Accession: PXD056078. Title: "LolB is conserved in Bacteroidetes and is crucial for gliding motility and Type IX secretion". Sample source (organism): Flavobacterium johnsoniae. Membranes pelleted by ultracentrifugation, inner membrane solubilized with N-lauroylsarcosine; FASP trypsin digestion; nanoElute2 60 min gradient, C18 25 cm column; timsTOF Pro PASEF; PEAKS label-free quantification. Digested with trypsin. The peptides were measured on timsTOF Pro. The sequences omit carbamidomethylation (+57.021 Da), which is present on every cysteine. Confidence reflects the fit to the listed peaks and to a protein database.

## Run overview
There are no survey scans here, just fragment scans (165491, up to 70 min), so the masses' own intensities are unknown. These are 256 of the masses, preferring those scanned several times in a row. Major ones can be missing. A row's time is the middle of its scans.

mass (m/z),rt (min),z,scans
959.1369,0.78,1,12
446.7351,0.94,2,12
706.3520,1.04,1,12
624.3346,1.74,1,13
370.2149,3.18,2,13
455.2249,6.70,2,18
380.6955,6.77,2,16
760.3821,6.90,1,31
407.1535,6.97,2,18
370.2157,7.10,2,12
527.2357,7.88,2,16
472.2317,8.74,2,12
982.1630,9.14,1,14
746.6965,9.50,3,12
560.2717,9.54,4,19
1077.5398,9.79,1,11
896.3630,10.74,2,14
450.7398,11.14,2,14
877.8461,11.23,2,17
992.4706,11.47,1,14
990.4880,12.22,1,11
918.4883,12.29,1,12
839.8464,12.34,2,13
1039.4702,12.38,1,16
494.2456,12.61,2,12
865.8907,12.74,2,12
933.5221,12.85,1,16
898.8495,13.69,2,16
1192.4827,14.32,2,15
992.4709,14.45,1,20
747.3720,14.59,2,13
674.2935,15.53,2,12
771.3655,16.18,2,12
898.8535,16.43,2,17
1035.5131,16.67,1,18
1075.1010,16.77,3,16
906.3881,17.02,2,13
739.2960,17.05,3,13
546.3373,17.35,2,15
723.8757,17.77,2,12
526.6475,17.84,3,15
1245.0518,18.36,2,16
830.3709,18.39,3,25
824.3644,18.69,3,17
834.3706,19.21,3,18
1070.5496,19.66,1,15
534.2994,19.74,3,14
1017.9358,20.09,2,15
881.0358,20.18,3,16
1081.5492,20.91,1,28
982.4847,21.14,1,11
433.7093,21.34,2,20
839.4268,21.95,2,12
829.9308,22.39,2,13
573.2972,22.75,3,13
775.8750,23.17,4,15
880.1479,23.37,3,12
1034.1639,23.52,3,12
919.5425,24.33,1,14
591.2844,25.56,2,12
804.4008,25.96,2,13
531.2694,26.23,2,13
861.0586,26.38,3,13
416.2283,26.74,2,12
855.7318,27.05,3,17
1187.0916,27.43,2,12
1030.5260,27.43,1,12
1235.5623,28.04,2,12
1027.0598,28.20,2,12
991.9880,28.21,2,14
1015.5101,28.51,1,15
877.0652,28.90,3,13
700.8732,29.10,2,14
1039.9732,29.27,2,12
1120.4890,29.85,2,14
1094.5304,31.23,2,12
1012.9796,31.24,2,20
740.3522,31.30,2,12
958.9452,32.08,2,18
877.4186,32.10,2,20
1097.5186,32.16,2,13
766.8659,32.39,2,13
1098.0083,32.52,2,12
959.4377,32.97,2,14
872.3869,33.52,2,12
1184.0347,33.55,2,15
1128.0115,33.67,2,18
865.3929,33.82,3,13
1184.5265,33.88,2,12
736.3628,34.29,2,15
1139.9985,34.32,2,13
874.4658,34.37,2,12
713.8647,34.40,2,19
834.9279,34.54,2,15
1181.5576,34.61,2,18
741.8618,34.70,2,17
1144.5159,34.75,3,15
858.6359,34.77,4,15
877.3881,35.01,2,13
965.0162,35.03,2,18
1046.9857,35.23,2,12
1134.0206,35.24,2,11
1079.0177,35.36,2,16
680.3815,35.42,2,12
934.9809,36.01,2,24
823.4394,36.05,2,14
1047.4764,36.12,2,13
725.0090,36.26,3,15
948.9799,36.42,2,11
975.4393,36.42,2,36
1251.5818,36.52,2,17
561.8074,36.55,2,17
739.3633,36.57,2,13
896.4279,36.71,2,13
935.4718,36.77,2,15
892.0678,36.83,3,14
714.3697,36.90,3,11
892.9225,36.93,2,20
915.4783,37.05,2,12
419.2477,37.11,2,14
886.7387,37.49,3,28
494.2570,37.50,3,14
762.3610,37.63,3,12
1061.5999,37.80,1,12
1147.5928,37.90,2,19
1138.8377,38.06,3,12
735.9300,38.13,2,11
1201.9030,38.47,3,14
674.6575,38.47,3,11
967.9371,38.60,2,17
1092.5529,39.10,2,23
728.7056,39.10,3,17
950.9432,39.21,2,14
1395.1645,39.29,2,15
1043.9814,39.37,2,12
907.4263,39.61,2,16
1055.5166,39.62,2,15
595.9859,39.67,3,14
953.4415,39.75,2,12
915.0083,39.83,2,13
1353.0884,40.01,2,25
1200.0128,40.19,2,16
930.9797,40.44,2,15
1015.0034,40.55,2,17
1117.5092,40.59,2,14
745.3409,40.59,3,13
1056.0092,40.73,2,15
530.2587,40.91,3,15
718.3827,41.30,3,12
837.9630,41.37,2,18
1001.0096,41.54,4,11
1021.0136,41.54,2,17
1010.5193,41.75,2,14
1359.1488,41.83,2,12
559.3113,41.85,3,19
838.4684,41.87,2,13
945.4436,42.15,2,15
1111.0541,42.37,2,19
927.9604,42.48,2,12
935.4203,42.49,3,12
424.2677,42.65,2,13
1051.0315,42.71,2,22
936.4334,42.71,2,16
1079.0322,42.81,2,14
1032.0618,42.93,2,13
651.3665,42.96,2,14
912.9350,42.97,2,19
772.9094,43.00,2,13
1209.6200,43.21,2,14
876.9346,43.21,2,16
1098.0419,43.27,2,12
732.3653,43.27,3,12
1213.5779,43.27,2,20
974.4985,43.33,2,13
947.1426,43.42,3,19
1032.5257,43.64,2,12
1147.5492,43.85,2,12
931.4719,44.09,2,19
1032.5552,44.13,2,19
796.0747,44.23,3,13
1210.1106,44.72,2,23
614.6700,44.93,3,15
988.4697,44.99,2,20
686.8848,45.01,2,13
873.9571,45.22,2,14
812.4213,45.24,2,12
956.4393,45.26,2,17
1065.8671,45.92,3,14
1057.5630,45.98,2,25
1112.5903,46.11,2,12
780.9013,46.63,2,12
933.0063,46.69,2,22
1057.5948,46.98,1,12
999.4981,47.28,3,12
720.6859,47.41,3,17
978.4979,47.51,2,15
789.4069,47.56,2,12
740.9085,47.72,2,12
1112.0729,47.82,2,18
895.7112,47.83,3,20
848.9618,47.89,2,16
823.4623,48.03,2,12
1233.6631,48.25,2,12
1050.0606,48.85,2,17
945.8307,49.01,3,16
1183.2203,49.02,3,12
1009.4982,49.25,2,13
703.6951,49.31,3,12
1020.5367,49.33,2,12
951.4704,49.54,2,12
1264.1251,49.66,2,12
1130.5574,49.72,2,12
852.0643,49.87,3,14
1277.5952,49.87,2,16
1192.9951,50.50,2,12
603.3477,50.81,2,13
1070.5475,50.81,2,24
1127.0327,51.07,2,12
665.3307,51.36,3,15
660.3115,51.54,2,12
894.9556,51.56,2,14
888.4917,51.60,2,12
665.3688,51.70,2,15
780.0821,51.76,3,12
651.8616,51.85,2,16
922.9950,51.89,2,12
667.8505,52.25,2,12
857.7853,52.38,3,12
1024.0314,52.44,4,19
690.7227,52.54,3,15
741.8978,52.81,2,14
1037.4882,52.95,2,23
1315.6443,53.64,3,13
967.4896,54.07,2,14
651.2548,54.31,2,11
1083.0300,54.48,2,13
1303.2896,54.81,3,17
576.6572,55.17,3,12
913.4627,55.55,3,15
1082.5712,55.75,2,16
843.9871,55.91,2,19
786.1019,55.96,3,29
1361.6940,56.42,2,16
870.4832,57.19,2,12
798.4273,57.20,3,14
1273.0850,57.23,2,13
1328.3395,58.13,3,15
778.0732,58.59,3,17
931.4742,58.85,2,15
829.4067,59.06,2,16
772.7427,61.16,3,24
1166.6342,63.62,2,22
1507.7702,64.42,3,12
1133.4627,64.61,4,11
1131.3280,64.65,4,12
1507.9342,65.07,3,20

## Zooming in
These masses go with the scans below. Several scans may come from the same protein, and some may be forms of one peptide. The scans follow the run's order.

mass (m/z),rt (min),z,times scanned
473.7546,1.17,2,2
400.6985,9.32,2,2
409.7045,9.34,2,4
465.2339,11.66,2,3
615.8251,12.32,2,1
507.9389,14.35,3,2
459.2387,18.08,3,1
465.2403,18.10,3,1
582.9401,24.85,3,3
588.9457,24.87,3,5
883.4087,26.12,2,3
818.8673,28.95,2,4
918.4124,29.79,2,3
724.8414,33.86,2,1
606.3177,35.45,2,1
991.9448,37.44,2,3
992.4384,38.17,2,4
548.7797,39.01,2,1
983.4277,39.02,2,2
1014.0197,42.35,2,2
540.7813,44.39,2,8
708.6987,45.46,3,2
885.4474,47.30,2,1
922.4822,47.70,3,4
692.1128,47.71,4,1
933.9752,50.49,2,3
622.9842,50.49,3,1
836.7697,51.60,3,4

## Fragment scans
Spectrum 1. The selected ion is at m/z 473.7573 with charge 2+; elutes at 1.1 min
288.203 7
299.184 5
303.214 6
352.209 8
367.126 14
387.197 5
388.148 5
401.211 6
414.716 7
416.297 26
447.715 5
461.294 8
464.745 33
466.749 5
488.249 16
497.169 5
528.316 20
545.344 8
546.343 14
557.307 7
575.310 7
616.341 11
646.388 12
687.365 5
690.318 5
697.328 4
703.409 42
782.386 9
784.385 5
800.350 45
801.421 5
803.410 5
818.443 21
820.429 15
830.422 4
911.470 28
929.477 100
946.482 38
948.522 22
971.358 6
Ions assigned:
- y2, 303.214
- y6²⁺, 352.209
- y7-NH3²⁺, 401.211
- y3, 416.297
- p-H2O²⁺, 464.745
- y4-NH3, 528.316
- y4, 545.344
- y5, 646.388
- y6, 703.409
- b7-H2O, 782.386
- y7, 818.443
Best match: QDGTELRK (very likely, 90%)

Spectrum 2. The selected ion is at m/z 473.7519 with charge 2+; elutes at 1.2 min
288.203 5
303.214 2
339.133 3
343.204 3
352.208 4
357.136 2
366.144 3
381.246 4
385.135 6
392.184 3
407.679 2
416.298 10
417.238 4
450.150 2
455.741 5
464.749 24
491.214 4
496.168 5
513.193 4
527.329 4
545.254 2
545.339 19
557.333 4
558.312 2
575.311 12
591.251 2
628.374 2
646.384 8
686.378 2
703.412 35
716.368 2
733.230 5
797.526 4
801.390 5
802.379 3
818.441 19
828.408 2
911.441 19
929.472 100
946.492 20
The same precursor as scan 1 and at about the same time. Recurring here: scan 1's y2, y3, y4, y5, y6, y6²⁺ and y7.
Ions assigned:
- y2, 303.214
- y6-H2O²⁺, 343.204
- y6²⁺, 352.208
- b4-NH3, 385.135
- b7-NH3²⁺, 392.184
- y3, 416.298
- p-H2O²⁺, 464.749
- b5-H2O, 513.193
- y4-H2O, 527.329
- y4, 545.339
- y5-H2O, 628.374
- y5, 646.384
- y6-NH3, 686.378
- y6, 703.412
- y7, 818.441
- p, 946.492
Best match: QDGTELRK (near certain, 99%)

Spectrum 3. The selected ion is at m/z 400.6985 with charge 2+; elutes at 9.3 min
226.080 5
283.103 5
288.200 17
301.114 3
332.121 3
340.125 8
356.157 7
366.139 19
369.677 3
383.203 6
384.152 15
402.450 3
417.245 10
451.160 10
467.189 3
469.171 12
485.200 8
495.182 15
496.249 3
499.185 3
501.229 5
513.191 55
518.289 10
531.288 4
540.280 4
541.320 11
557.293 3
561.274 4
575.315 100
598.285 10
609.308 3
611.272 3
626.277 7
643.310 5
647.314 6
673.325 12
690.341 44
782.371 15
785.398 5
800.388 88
Ions assigned: no ion series assigned
Best match: unknown

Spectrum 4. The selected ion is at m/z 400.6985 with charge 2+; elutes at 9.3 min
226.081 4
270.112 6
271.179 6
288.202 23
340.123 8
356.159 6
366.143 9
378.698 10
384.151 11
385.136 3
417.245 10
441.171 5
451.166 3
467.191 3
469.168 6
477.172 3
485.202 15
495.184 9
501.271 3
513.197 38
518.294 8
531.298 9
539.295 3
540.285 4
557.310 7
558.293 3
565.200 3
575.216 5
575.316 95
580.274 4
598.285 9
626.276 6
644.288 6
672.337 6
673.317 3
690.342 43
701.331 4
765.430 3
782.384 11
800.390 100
Ions assigned: no ion series assigned
Best match: none found

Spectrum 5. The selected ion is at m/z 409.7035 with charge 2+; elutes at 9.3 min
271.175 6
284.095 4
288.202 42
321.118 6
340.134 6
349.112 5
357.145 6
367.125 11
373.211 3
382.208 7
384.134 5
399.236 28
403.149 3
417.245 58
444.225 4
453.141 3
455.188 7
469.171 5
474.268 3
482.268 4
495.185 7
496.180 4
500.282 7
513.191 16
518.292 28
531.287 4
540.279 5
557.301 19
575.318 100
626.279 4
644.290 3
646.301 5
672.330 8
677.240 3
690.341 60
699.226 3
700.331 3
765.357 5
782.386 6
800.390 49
Relative to scan 2, this peptide measures about 128.10 Da lighter. Moved by the same mass: scan 2's y3 to 288.202 (y2 here), y4 to 417.245 (y3 here), y5 to 518.292 (y4 here), y6 to 575.318 (y5 here), y7 to 690.341 (y6 here).
Ions assigned:
- y2-NH3, 271.175
- y2, 288.202
- y3-H2O, 399.236
- y3, 417.245
- y4-H2O, 500.282
- b5-H2O, 513.191
- y4, 518.292
- y5-H2O, 557.301
- y5, 575.318
- b6-H2O, 626.279
- b6, 644.290
- y6-H2O, 672.330
- y6, 690.341
Best match: QDGTELR (near certain, 99%)

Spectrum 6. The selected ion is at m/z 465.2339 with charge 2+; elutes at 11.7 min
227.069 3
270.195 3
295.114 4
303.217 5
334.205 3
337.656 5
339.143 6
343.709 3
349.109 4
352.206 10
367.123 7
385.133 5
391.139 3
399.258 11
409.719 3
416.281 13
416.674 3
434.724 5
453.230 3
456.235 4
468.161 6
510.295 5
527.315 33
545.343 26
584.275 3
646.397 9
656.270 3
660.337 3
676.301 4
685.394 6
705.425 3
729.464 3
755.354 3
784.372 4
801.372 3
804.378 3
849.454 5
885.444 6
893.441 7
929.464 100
Against scan 2, the neutral mass is about 17.04 Da lighter. Shared peaks include that scan's y2, y4, y5 and y6²⁺.
Ions assigned:
- b2, 227.069
- y2, 303.217
- y6²⁺, 352.206
- b4-H2O, 367.123
- b4, 385.133
- y7²⁺, 409.719
- p-H2O²⁺, 456.235
- y4, 545.343
- y5, 646.397
- y6-H2O, 685.394
Best match: [Gln->pyro-Glu]-QDGTELRK (very likely, 90%)

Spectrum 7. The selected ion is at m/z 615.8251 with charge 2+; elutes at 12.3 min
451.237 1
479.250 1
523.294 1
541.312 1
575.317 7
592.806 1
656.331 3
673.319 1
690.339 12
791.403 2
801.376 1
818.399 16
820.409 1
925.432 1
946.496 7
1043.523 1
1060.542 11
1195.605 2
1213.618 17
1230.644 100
Ions assigned:
- b5-H2O, 523.294
- b5, 541.312
- y5, 575.317
- b6, 656.331
- y6-NH3, 673.319
- y6, 690.339
- y7-NH3, 801.376
- y7, 818.399
- b9-H2O, 925.432
- y8, 946.496
- y9-NH3, 1043.523
- y9, 1060.542
- p, 1230.644
Best match: GLNKQDGTELR (near certain, 99%)

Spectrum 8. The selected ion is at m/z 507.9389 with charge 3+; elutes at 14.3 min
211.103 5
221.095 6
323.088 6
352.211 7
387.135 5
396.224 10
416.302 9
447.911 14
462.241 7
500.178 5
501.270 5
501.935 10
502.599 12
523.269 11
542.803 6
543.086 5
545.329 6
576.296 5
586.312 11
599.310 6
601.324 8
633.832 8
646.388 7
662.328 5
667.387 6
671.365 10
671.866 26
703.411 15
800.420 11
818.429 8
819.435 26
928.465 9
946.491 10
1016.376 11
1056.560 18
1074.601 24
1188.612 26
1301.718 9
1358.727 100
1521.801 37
Compared with scan 1, this peptide measures about 575.29 Da heavier. Recurring here: that scan's y3, y5, y6, y6²⁺ and y7.
Ions assigned:
- b2, 221.095
- y6²⁺, 352.211
- y3, 416.302
- p-H2O³⁺, 501.935
- y10-NH3²⁺, 586.312
- y5, 646.388
- y12-NH3²⁺, 671.365
- y6, 703.411
- y7-H2O, 800.420
- y7, 818.429
- y8, 946.491
- y9-H2O, 1056.560
- y9, 1074.601
- y10, 1188.612
- y11, 1301.718
- y12, 1358.727
- p, 1521.801
Best match: YGLNKQDGTELRK (near certain, 99%)

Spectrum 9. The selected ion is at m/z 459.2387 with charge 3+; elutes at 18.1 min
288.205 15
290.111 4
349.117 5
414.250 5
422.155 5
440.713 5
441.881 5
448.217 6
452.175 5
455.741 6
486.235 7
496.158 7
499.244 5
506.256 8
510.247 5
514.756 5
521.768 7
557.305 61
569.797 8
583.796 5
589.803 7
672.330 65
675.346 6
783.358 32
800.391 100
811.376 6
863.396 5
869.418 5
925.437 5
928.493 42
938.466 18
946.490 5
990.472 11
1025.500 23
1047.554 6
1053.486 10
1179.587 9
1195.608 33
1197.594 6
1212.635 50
Compared with scan 8, the neutral mass is about 146.10 Da lighter. Shifted by that mass: that scan's y6 to 557.305 (y5 here), y7 to 672.330 (y6 here), y8 to 800.391 (y7 here), y9 to 928.493 (y8 here), y12 to 1212.635 (y11 here).
Ions assigned:
- y2, 288.205
- b4, 448.217
- y8-H2O²⁺, 455.741
- NKQD internal, 486.235
- y9²⁺, 521.768
- y5, 557.305
- y10-NH3²⁺, 569.797
- y6, 672.330
- y7-NH3, 783.358
- y7, 800.391
- y8, 928.493
- y9-NH3, 1025.500
- y11-NH3, 1195.608
- y11, 1212.635
Best match: YGLNKQDGT[Dehydrated]ELR (toss-up, 60%); else YGLNKQDGTE[Dehydrated]LR (long shot, 30%)
The fragments leave the site open.

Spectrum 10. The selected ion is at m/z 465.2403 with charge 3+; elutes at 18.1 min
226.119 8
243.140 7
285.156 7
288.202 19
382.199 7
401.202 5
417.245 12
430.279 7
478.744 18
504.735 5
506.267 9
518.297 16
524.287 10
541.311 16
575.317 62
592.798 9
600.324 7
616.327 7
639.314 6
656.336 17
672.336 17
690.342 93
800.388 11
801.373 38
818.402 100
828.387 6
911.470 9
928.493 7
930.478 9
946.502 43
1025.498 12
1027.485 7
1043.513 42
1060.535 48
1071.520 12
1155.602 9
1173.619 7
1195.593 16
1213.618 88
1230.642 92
Compared with scan 8, the neutral mass is about 128.10 Da lighter. Shifted by that mass: scan 8's y3 to 288.202 (y2 here), y5 to 518.297 (y4 here), y6 to 575.317 (y5 here), y7 to 690.342 (y6 here), y8 to 818.402 (y7 here).
Ions assigned:
- GLN internal, 285.156
- y2, 288.202
- b7-H2O²⁺, 401.202
- y3, 417.245
- y4, 518.297
- y5, 575.317
- y6-H2O, 672.336
- y6, 690.342
- y7-H2O, 800.388
- y7, 818.402
- y8-H2O, 928.493
- y8, 946.502
- y9-NH3, 1043.513
- y9, 1060.535
- y10-H2O, 1155.602
- y10, 1173.619
- y11-NH3, 1213.618
- y11, 1230.642
Best match: YGLNKQDGTELR (near certain, 99%)

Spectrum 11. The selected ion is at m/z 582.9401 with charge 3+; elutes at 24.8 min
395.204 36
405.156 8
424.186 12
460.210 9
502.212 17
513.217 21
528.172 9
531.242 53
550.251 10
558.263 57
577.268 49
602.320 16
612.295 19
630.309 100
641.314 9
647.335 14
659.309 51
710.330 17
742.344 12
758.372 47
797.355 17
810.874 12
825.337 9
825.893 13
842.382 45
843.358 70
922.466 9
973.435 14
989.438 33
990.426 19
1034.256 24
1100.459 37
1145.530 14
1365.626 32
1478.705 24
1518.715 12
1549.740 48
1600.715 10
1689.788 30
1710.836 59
Ions assigned:
- y3, 395.204
- b4, 460.210
- b5, 531.242
- y9-H2O²⁺, 550.251
- y4, 558.263
- p-NH3³⁺, 577.268
- b6-H2O, 612.295
- b6, 630.309
- y5-H2O, 641.314
- y5, 659.309
- y6-H2O, 710.330
- b7, 758.372
- y7-NH3, 825.337
- y7, 842.382
- y8, 989.438
- y9-NH3, 1100.459
- y14-H2O, 1600.715
Best match: KTDDAVQFNS[Dehydrated]TYGYR (very likely, 85%); else KTDDAVQFNST[Dehydrated]YGYR (long shot, 5%)
The fragments leave the site open.

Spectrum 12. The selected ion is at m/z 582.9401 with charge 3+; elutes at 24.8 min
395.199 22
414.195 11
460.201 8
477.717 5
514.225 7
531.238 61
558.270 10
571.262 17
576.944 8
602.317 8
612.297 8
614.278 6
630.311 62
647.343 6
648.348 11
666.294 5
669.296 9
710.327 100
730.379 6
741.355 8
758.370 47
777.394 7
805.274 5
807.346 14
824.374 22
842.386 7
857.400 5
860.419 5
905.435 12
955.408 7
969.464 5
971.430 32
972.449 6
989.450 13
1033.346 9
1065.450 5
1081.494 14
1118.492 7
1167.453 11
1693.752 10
The same precursor as scan 11 and at about the same time. A modification may sit on another residue here, which would move the fragments between the two sites. Shared peaks include scan 11's b4, b5, b6, b7, y3, y4, y7 and y8.
Ions assigned:
- y3, 395.199
- b4, 460.201
- b5, 531.238
- y4, 558.270
- p-H2O³⁺, 576.944
- a6, 602.317
- b6-H2O, 612.297
- b6, 630.311
- y6-H2O, 710.327
- a7, 730.379
- b7-NH3, 741.355
- b7, 758.370
- y7-H2O, 824.374
- y7, 842.386
- b8, 905.435
- y8-H2O, 971.430
- y8, 989.450
Best match: KTDDAVQFNST[Dehydrated]YGYR (toss-up, 50%); else KTDDAVQFNS[Dehydrated]TYGYR (toss-up, 40%)
The fragments leave the site open.

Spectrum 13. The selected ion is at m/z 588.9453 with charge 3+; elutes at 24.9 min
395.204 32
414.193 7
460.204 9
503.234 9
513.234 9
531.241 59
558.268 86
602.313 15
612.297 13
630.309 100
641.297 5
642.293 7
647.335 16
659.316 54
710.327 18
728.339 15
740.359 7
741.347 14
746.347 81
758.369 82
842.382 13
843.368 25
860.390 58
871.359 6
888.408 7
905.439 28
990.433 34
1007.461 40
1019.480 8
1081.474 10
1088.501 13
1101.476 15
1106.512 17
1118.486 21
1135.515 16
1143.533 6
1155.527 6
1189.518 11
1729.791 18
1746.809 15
Relative to scan 11, the neutral mass is about 18.02 Da heavier. Recurring here: that scan's b4, b5, b6, b7, y3, y4 and y5. Shifted by that mass: that scan's y7 to 860.390, y8 to 1007.461.
Ions assigned:
- y3, 395.204
- b4, 460.204
- b5-H2O, 513.234
- b5, 531.241
- y4, 558.268
- a6, 602.313
- b6-H2O, 612.297
- b6, 630.309
- y5-NH3, 642.293
- y5, 659.316
- y6-H2O, 728.339
- b7-H2O, 740.359
- b7-NH3, 741.347
- y6, 746.347
- b7, 758.369
- y7-H2O, 842.382
- y7-NH3, 843.368
- y7, 860.390
- b8-NH3, 888.408
- b8, 905.439
- y8-NH3, 990.433
- y8, 1007.461
- b9, 1019.480
- b10-H2O, 1088.501
- b10, 1106.512
- y9-NH3, 1118.486
- y9, 1135.515
Best match: KTDDAVQFNSTYGYR (near certain, 99%)

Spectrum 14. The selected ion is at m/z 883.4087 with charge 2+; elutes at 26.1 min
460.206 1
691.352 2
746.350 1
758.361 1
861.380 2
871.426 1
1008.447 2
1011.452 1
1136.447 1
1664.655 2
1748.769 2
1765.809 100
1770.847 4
Relative to scan 13, this peptide measures about 0.99 Da heavier. Recurring here: that scan's b4 and y6. Moved by the same mass: that scan's y7 to 861.380, y8 to 1008.447.
Ions assigned:
- b4, 460.206
- y6, 746.350
- y7, 861.380
- y8, 1008.447
- p, 1765.809
Best match: KTDDAVQFN[Deamidated]STYGYR (very likely, 90%)

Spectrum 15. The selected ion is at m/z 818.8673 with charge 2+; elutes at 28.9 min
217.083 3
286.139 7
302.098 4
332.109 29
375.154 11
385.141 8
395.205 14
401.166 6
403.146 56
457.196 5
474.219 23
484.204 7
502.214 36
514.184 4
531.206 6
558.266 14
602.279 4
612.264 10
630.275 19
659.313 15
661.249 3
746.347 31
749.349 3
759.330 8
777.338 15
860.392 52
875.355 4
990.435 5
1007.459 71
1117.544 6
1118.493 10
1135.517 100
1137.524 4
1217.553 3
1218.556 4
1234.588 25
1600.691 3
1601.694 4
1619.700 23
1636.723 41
Relative to scan 13, the neutral mass is about 128.09 Da lighter. Shared peaks include scan 13's y3, y4, y5, y6, y7, y8 and y9. Moved by the same mass: scan 13's b4 to 332.109 (b3 here), b5 to 403.146 (b4 here), b6 to 502.214 (b5 here), b7 to 630.275 (b6 here), b8 to 777.338 (b7 here).
Ions assigned:
- b2, 217.083
- DAV internal, 286.139
- DDA internal, 302.098
- b3, 332.109
- a4, 375.154
- b4-H2O, 385.141
- y3, 395.205
- DDAV internal, 401.166
- b4, 403.146
- a5, 474.219
- b5-H2O, 484.204
- b5, 502.214
- y4, 558.266
- a6, 602.279
- b6-H2O, 612.264
- b6, 630.275
- y5, 659.313
- y6, 746.347
- a7, 749.349
- b7-H2O, 759.330
- b7, 777.338
- y7, 860.392
- y8-NH3, 990.435
- y8, 1007.459
- y9-NH3, 1118.493
- y9, 1135.517
- y10-NH3, 1217.553
- y10-NH3 M+1, 1218.556
- y10, 1234.588
- p, 1636.723
Best match: TDDAVQFNSTYGYR (near certain, 99%)

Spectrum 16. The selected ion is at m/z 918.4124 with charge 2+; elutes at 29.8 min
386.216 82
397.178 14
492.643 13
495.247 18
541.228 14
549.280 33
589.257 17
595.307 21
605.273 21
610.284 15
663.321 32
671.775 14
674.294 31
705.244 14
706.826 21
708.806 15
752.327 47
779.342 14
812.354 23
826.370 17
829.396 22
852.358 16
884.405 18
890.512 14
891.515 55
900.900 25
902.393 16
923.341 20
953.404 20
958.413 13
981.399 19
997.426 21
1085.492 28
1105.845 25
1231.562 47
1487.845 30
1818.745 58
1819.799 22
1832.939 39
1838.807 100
Ions assigned:
- y3, 386.216
- y4, 549.280
- b5, 605.273
- y5, 663.321
- b6, 752.327
- y13-NH3²⁺, 779.342
- y6, 826.370
- b8, 953.404
- y10, 1231.562
Best match: NFNTQFSNGYNYPNR (near certain, 99%)

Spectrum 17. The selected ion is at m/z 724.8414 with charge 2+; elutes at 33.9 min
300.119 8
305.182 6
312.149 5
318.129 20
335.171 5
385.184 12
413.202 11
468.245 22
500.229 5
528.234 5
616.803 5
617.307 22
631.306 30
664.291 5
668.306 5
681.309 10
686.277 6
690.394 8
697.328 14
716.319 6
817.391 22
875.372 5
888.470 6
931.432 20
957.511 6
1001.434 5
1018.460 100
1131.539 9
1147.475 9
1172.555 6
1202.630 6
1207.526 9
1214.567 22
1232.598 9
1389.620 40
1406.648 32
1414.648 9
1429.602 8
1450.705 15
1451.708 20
Ions assigned:
- b3-H2O, 300.119
- y3, 305.182
- b3, 318.129
- b4-H2O, 413.202
- y4, 468.245
- b5-H2O, 500.229
- y10²⁺, 616.803
- y5, 631.306
- p-NH3²⁺, 716.319
- y6, 817.391
- y7, 931.432
- y8-NH3, 1001.434
- y8, 1018.460
- y9, 1131.539
- y10-H2O, 1214.567
- y10, 1232.598
Best match: TDTISNWYYSAK (near certain, 99%)

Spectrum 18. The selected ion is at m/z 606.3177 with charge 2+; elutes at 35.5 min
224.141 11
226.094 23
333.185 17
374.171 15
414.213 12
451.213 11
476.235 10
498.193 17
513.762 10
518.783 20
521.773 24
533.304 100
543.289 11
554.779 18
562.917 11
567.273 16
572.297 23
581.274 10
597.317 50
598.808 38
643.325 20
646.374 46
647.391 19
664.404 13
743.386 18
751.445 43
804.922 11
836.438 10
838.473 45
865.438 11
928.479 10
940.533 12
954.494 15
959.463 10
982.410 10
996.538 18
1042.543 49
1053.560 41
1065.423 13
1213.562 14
Ions assigned:
- b5, 374.171
- y5-H2O, 533.304
- p-H2O²⁺, 597.317
- y6, 664.404
- y7, 751.445
- y8, 838.473
- y10, 996.538
- y11, 1053.560
Best match: SAGGTSSISGLFK (very likely, 90%)

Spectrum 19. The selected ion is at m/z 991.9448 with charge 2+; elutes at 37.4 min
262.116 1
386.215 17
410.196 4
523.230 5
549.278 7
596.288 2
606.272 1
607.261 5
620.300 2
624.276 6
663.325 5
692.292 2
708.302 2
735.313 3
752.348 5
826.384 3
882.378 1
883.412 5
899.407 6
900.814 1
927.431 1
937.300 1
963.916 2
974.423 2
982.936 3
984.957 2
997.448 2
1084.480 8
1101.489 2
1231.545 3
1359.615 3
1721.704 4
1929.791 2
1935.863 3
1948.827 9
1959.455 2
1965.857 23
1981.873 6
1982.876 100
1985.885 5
Relative to scan 16, this peptide measures about 147.06 Da heavier. Shared peaks include scan 16's y3, y4, y5, y6 and y10. Shifted by that mass: that scan's b5 to 752.348 (b6 here), b6 to 899.407 (b7 here).
Ions assigned:
- b2, 262.116
- y3, 386.215
- b4, 523.230
- y4, 549.278
- b5-H2O, 606.272
- b5-NH3, 607.261
- b5, 624.276
- y5, 663.325
- b6-NH3, 735.313
- b6, 752.348
- y6, 826.384
- b7-NH3, 882.378
- y7, 883.412
- b7, 899.407
- p-H2O²⁺, 982.936
- y8, 997.448
- y9, 1084.480
- y10, 1231.545
- y11, 1359.615
- p, 1982.876
Best match: FNFNTQFSNGYNYPNR (near certain, 99%)

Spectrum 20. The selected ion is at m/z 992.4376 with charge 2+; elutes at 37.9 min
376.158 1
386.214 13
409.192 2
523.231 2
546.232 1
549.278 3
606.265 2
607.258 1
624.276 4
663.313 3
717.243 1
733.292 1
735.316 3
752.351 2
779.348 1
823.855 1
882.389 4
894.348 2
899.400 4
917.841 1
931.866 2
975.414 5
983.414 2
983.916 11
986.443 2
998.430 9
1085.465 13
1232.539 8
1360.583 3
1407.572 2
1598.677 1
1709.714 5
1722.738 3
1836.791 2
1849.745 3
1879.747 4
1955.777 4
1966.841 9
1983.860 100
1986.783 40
Against scan 19, the neutral mass is about 0.99 Da heavier. The peaks in common include scan 19's b4, b5, b6, b7, y3, y4 and y5. Moved by the same mass: scan 19's y8 to 998.430, y9 to 1085.465, y10 to 1232.539, y11 to 1360.583.
Ions assigned:
- y3, 386.214
- b3, 409.192
- b4, 523.231
- y4, 549.278
- b5-H2O, 606.265
- b5-NH3, 607.258
- b5, 624.276
- y5, 663.313
- b6-NH3, 735.316
- b6, 752.351
- y13-H2O²⁺, 779.348
- b7-NH3, 882.389
- b7, 899.400
- p-H2O²⁺, 983.414
- p-NH3²⁺, 983.916
- b8, 986.443
- y8, 998.430
- y9, 1085.465
- y10, 1232.539
- y11, 1360.583
- b13, 1598.677
- y14, 1722.738
- y15, 1836.791
- p, 1983.860
Best match: FNFNTQFSN[Deamidated]GYNYPNR (very likely, 90%)

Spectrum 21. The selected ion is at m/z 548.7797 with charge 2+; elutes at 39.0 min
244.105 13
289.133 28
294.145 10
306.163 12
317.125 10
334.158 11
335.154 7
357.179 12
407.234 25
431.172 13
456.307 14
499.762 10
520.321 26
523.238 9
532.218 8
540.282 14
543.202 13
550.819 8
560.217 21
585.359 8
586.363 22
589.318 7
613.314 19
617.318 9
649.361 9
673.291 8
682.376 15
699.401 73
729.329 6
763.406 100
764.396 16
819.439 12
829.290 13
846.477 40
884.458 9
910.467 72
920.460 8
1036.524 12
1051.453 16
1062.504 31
Ions assigned:
- y2, 294.145
- a2, 306.163
- b2, 334.158
- NEL internal, 357.179
- y3, 407.234
- b3-NH3, 431.172
- y4, 520.321
- b4-NH3, 560.217
- y5-CH4SO, 585.359
- y5, 649.361
- b5-NH3, 673.291
- y6, 763.406
- y7-CH4SO, 846.477
- y7, 910.467
Best match: WFNELIM[Oxidation]K (near certain, 99%)

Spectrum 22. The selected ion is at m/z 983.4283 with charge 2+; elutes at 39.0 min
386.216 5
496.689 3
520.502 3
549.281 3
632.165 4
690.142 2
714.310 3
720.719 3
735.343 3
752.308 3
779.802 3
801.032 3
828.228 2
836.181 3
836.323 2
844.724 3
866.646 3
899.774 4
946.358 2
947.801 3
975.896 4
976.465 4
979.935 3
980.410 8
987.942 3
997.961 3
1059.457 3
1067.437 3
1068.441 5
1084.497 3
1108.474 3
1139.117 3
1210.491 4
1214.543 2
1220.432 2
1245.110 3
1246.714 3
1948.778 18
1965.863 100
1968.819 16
Ions assigned:
- y3, 386.216
- y4, 549.281
- y8, 980.410
- y9, 1067.437
- y10, 1214.543
- p, 1965.863
Best match: FNFNTQFSN[Ammonia-loss]GYNYPNR (long shot, 15%); else FNFNTQFSNGYN[Ammonia-loss]YPNR (long shot, 15%); else another sequence or form (likely, 70%)
The fragments leave the site open.

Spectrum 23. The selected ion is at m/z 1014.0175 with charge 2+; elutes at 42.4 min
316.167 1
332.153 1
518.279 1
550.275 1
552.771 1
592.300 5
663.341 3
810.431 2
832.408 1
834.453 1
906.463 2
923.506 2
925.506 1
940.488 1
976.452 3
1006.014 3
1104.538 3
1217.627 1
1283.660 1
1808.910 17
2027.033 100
Ions assigned:
- b3, 316.167
- b5, 550.275
- y11²⁺, 552.771
- b6, 663.341
- b7, 810.431
- b8, 923.506
- y18²⁺, 940.488
- y9, 976.452
- y11, 1104.538
- y12, 1217.627
- y17, 1808.910
- p, 2027.033
Best match: FAPAYIFLGAGAENSNKEK (very likely, 90%)

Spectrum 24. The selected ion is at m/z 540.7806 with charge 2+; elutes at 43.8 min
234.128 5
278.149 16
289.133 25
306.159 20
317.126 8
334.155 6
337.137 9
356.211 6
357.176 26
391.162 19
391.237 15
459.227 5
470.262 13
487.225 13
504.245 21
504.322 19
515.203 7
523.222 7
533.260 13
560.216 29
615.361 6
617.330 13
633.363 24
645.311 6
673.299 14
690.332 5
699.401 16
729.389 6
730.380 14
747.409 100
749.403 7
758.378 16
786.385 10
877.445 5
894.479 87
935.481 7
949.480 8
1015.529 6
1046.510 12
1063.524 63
Compared with scan 21, the neutral mass is about 16.00 Da lighter. The peaks in common include scan 21's b2. Moved by the same mass: that scan's y2 to 278.149, y3 to 391.237, y4 to 504.322, y5 to 633.363, y6 to 747.409.
Ions assigned:
- y2, 278.149
- a2, 306.159
- b2, 334.155
- NEL internal, 357.176
- FNE internal, 391.162
- y3, 391.237
- NELI internal, 470.262
- FNEL internal, 504.245
- y4, 504.322
- b4-NH3, 560.216
- y5-H2O, 615.361
- y5, 633.363
- b5-NH3, 673.299
- b5, 690.332
- y6-H2O, 729.389
- y6-NH3, 730.380
- y6, 747.409
- b6-NH3, 786.385
- y7-NH3, 877.445
- y7, 894.479
Best match: WFNELIMK (near certain, 99%)

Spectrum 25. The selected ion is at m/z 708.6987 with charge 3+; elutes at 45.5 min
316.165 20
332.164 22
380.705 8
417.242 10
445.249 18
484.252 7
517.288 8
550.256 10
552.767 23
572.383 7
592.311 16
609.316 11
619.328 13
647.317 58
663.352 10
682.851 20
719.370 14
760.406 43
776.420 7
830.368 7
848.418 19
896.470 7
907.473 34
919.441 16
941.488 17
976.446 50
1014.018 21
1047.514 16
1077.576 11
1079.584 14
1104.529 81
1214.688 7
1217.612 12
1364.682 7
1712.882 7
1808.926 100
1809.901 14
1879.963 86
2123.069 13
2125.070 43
Relative to scan 23, the neutral mass is about 97.05 Da heavier. Recurring here: that scan's y11, y11²⁺, y12 and y17. Shifted by that mass: that scan's b5 to 647.317 (b6 here), b6 to 760.406 (b7 here), b7 to 907.473 (b8 here).
Ions assigned:
- b3, 316.165
- PAY internal, 332.164
- PAYI internal, 445.249
- b5, 484.252
- y11²⁺, 552.767
- PAYIF internal, 592.311
- y12²⁺, 609.316
- a6, 619.328
- b6, 647.317
- y13²⁺, 682.851
- y6, 719.370
- b7, 760.406
- y7, 848.418
- b8, 907.473
- y8, 919.441
- y19²⁺, 1014.018
- y10, 1047.514
- b10, 1077.576
- y11, 1104.529
- y12, 1217.612
- y13, 1364.682
- y17, 1808.926
- y18, 1879.963
Best match: PFAPAYIFLGAGAENSNKEK (near certain, 99%)

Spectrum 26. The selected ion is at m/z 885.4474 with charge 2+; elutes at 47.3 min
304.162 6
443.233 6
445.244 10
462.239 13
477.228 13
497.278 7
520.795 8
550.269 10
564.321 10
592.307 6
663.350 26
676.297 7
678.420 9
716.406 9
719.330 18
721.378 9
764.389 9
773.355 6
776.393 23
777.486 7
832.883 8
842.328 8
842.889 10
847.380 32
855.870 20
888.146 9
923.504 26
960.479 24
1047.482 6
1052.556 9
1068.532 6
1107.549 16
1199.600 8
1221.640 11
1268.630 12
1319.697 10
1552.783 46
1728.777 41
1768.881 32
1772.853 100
Compared with scan 23, this peptide measures about 257.14 Da lighter. The peaks in common include scan 23's b5, b6 and b8. Moved by the same mass: scan 23's y11 to 847.380 (y9 here), y12 to 960.479 (y10 here).
Ions assigned:
- PAYI internal, 445.244
- y4, 462.239
- b5, 550.269
- b6, 663.350
- y7, 719.330
- y8-NH3, 773.355
- y15²⁺, 776.393
- y9, 847.380
- b8, 923.504
- y10, 960.479
- y11, 1107.549
Best match: FAPAYIFLGAGAENSNK (very likely, 90%)

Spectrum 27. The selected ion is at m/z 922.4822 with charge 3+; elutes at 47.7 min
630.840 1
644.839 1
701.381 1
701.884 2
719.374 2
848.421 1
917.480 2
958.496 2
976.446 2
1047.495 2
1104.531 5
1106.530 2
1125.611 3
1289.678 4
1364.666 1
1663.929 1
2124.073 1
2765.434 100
Compared with scan 25, the neutral mass is about 641.35 Da heavier. Shared peaks include that scan's y6, y7, y10, y11 and y13. Shifted by that mass: that scan's b5 to 1125.611 (b11 here).
Ions assigned:
- b12²⁺, 644.839
- b13²⁺, 701.381
- y6, 719.374
- y7, 848.421
- y10, 1047.495
- y11, 1104.531
- b11, 1125.611
- y13, 1364.666
- y20, 2124.073
- p, 2765.434
Best match: DVAISRPFAPAYIFLGAGAENSNKEK (very likely, 90%)

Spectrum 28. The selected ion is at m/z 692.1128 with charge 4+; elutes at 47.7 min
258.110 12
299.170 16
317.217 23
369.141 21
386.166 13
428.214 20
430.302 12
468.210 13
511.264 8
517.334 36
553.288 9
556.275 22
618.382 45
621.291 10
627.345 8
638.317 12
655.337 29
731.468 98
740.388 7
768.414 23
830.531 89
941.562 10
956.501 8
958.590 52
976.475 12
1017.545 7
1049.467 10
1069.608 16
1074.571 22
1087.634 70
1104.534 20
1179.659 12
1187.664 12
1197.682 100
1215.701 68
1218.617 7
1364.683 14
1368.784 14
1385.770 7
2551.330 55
Ions assigned:
- y9, 976.475
- y11, 1104.534
- y13, 1364.683
- y24, 2551.330
Best match: DVAISRPFAPAYIFLGAGAENSNKEK (toss-up, 60%); else another sequence or form (toss-up, 40%)

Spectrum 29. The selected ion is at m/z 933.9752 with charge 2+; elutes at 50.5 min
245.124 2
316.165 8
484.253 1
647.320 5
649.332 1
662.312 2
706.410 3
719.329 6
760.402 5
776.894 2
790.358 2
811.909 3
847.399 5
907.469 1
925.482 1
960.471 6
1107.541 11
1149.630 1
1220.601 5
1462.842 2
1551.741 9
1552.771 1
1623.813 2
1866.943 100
Compared with scan 26, this peptide measures about 97.06 Da heavier. Shared peaks include scan 26's y7, y10 and y11. Moved by the same mass: that scan's b5 to 647.320 (b6 here), b6 to 760.402 (b7 here).
Ions assigned:
- b3, 316.165
- b5, 484.253
- b6, 647.320
- y6, 662.312
- y7, 719.329
- b7, 760.402
- y16²⁺, 811.909
- b8, 907.469
- y10, 960.471
- y11, 1107.541
- p, 1866.943
Best match: PFAPAYIFLGAGAENSNK (near certain, 99%)

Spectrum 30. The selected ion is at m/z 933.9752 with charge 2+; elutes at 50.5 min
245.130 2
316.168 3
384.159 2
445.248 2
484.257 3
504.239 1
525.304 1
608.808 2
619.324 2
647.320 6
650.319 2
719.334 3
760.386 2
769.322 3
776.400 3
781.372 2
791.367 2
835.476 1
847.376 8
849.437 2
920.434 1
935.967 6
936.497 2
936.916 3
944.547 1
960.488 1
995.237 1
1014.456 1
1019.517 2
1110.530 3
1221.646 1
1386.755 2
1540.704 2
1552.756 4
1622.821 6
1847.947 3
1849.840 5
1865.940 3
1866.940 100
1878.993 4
The same precursor as scan 29 and at about the same time. The peaks in common include scan 29's b3, b5, b6, y7 and y10.
Ions assigned:
- b2, 245.130
- b3, 316.168
- b5, 484.257
- a6, 619.324
- b6, 647.320
- y7, 719.334
- y15²⁺, 776.400
- y9, 847.376
- y10, 960.488
- y16, 1622.821
- p, 1866.940
Best match: PFAPAYIFLGAGAENSNK (very likely, 90%)

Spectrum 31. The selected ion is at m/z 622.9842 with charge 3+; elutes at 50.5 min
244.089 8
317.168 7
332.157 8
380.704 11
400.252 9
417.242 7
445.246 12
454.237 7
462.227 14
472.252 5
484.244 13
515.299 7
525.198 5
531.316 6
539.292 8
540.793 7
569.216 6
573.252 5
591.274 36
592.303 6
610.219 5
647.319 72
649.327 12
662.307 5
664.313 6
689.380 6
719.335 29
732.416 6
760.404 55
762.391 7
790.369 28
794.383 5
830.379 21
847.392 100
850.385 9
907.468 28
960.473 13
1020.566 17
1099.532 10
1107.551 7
Same neutral mass as scan 29, at another charge and at about the same time. The peaks in common include that scan's b6, b7, b8, y6, y7, y10 and y11.
Ions assigned:
- PAYI internal, 445.246
- y4, 462.227
- y5-H2O, 573.252
- y5, 591.274
- b6, 647.319
- y6, 662.307
- y7, 719.335
- b7, 760.404
- y8, 790.369
- y9-NH3, 830.379
- y9, 847.392
- b8, 907.468
- y10, 960.473
- b9, 1020.566
- y11, 1107.551
Best match: PFAPAYIFLGAGAENSNK (near certain, 99%)

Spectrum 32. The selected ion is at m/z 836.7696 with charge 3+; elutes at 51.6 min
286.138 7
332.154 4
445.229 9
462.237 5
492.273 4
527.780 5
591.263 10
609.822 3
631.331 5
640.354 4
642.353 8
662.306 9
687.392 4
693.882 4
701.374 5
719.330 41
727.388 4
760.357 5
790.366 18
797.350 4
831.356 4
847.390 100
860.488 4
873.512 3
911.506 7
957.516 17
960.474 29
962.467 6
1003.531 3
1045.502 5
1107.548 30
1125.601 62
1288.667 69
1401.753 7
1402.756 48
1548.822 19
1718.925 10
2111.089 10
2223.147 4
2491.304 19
Relative to scan 27, the neutral mass is about 257.14 Da lighter. The peaks in common include scan 27's b11 and b13²⁺. Shifted by that mass: that scan's y6 to 462.237 (y4 here), y10 to 790.366 (y8 here), y11 to 847.390 (y9 here), y13 to 1107.548 (y11 here).
Ions assigned:
- b3, 286.138
- y4, 462.237
- b10²⁺, 527.780
- y5, 591.263
- b6, 642.353
- y6, 662.306
- b13²⁺, 701.374
- y7, 719.330
- y8, 790.366
- y9, 847.390
- b9, 957.516
- y10, 960.474
- y11, 1107.548
- b11, 1125.601
- b12, 1288.667
- b13, 1401.753
- b14, 1548.822
- b16, 1718.925
- y21, 2223.147
Best match: DVAISRPFAPAYIFLGAGAENSNK (near certain, 99%)

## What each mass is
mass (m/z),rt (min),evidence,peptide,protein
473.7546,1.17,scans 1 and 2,QDGTELRK,DUF3078 domain-containing protein (A5FJS1)
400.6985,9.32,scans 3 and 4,unlabelled,-
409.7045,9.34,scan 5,QDGTELR,DUF3078 domain-containing protein (A5FJS1)
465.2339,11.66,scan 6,[Gln->pyro-Glu]-QDGTELRK,DUF3078 domain-containing protein (A5FJS1)
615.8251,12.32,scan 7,GLNKQDGTELR,DUF3078 domain-containing protein (A5FJS1)
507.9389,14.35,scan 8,YGLNKQDGTELRK,DUF3078 domain-containing protein (A5FJS1)
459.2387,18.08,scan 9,YGLNKQDGT[Dehydrated]ELR (site uncertain),DUF3078 domain-containing protein (A5FJS1)
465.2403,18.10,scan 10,YGLNKQDGTELR,DUF3078 domain-containing protein (A5FJS1)
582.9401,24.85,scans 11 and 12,KTDDAVQFNS[Dehydrated]TYGYR (site uncertain),DUF3078 domain-containing protein (A5FJS1)
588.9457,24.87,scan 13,KTDDAVQFNSTYGYR,DUF3078 domain-containing protein (A5FJS1)
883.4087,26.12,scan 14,KTDDAVQFN[Deamidated]STYGYR,DUF3078 domain-containing protein (A5FJS1)
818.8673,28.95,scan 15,TDDAVQFNSTYGYR,DUF3078 domain-containing protein (A5FJS1)
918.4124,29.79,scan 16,NFNTQFSNGYNYPNR,DUF3078 domain-containing protein (A5FJS1)
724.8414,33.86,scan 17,TDTISNWYYSAK,DUF3078 domain-containing protein (A5FJS1)
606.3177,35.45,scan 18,SAGGTSSISGLFK,DUF3078 domain-containing protein (A5FJS1)
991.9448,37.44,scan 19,FNFNTQFSNGYNYPNR,DUF3078 domain-containing protein (A5FJS1)
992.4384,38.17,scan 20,FNFNTQFSN[Deamidated]GYNYPNR,DUF3078 domain-containing protein (A5FJS1)
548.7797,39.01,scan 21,WFNELIM[Oxidation]K,DUF3078 domain-containing protein (A5FJS1)
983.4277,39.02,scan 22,FNFNTQFSN[Ammonia-loss]GYNYPNR (only a guess),"DUF3078 domain-containing protein (A5FJS1), if the peptide is right"
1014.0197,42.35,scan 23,FAPAYIFLGAGAENSNKEK,DUF3078 domain-containing protein (A5FJS1)
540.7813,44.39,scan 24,WFNELIMK,DUF3078 domain-containing protein (A5FJS1)
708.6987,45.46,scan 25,PFAPAYIFLGAGAENSNKEK,DUF3078 domain-containing protein (A5FJS1)
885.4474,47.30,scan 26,FAPAYIFLGAGAENSNK,DUF3078 domain-containing protein (A5FJS1)
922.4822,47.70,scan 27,DVAISRPFAPAYIFLGAGAENSNKEK,DUF3078 domain-containing protein (A5FJS1)
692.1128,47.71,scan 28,DVAISRPFAPAYIFLGAGAENSNKEK (uncertain),"DUF3078 domain-containing protein (A5FJS1), if the peptide is right"
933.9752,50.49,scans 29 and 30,PFAPAYIFLGAGAENSNK,DUF3078 domain-containing protein (A5FJS1)
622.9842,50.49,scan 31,PFAPAYIFLGAGAENSNK,DUF3078 domain-containing protein (A5FJS1)
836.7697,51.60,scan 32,DVAISRPFAPAYIFLGAGAENSNK,DUF3078 domain-containing protein (A5FJS1)

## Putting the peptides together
- Scans 1, 2, 5, 6, 7, 8, 9, 10, 11, 12, 13, 14, 15, 16, 17, 18, 19, 20, 21, 23, 24, 25, 26, 27, 29, 30, 31 and 32: 18 peptides of DUF3078 domain-containing protein (Fjoh_1522, A5FJS1). These scans cover residues 59-71 and 85-173 of its 333 residues. Scans 22 and 28 may belong here too.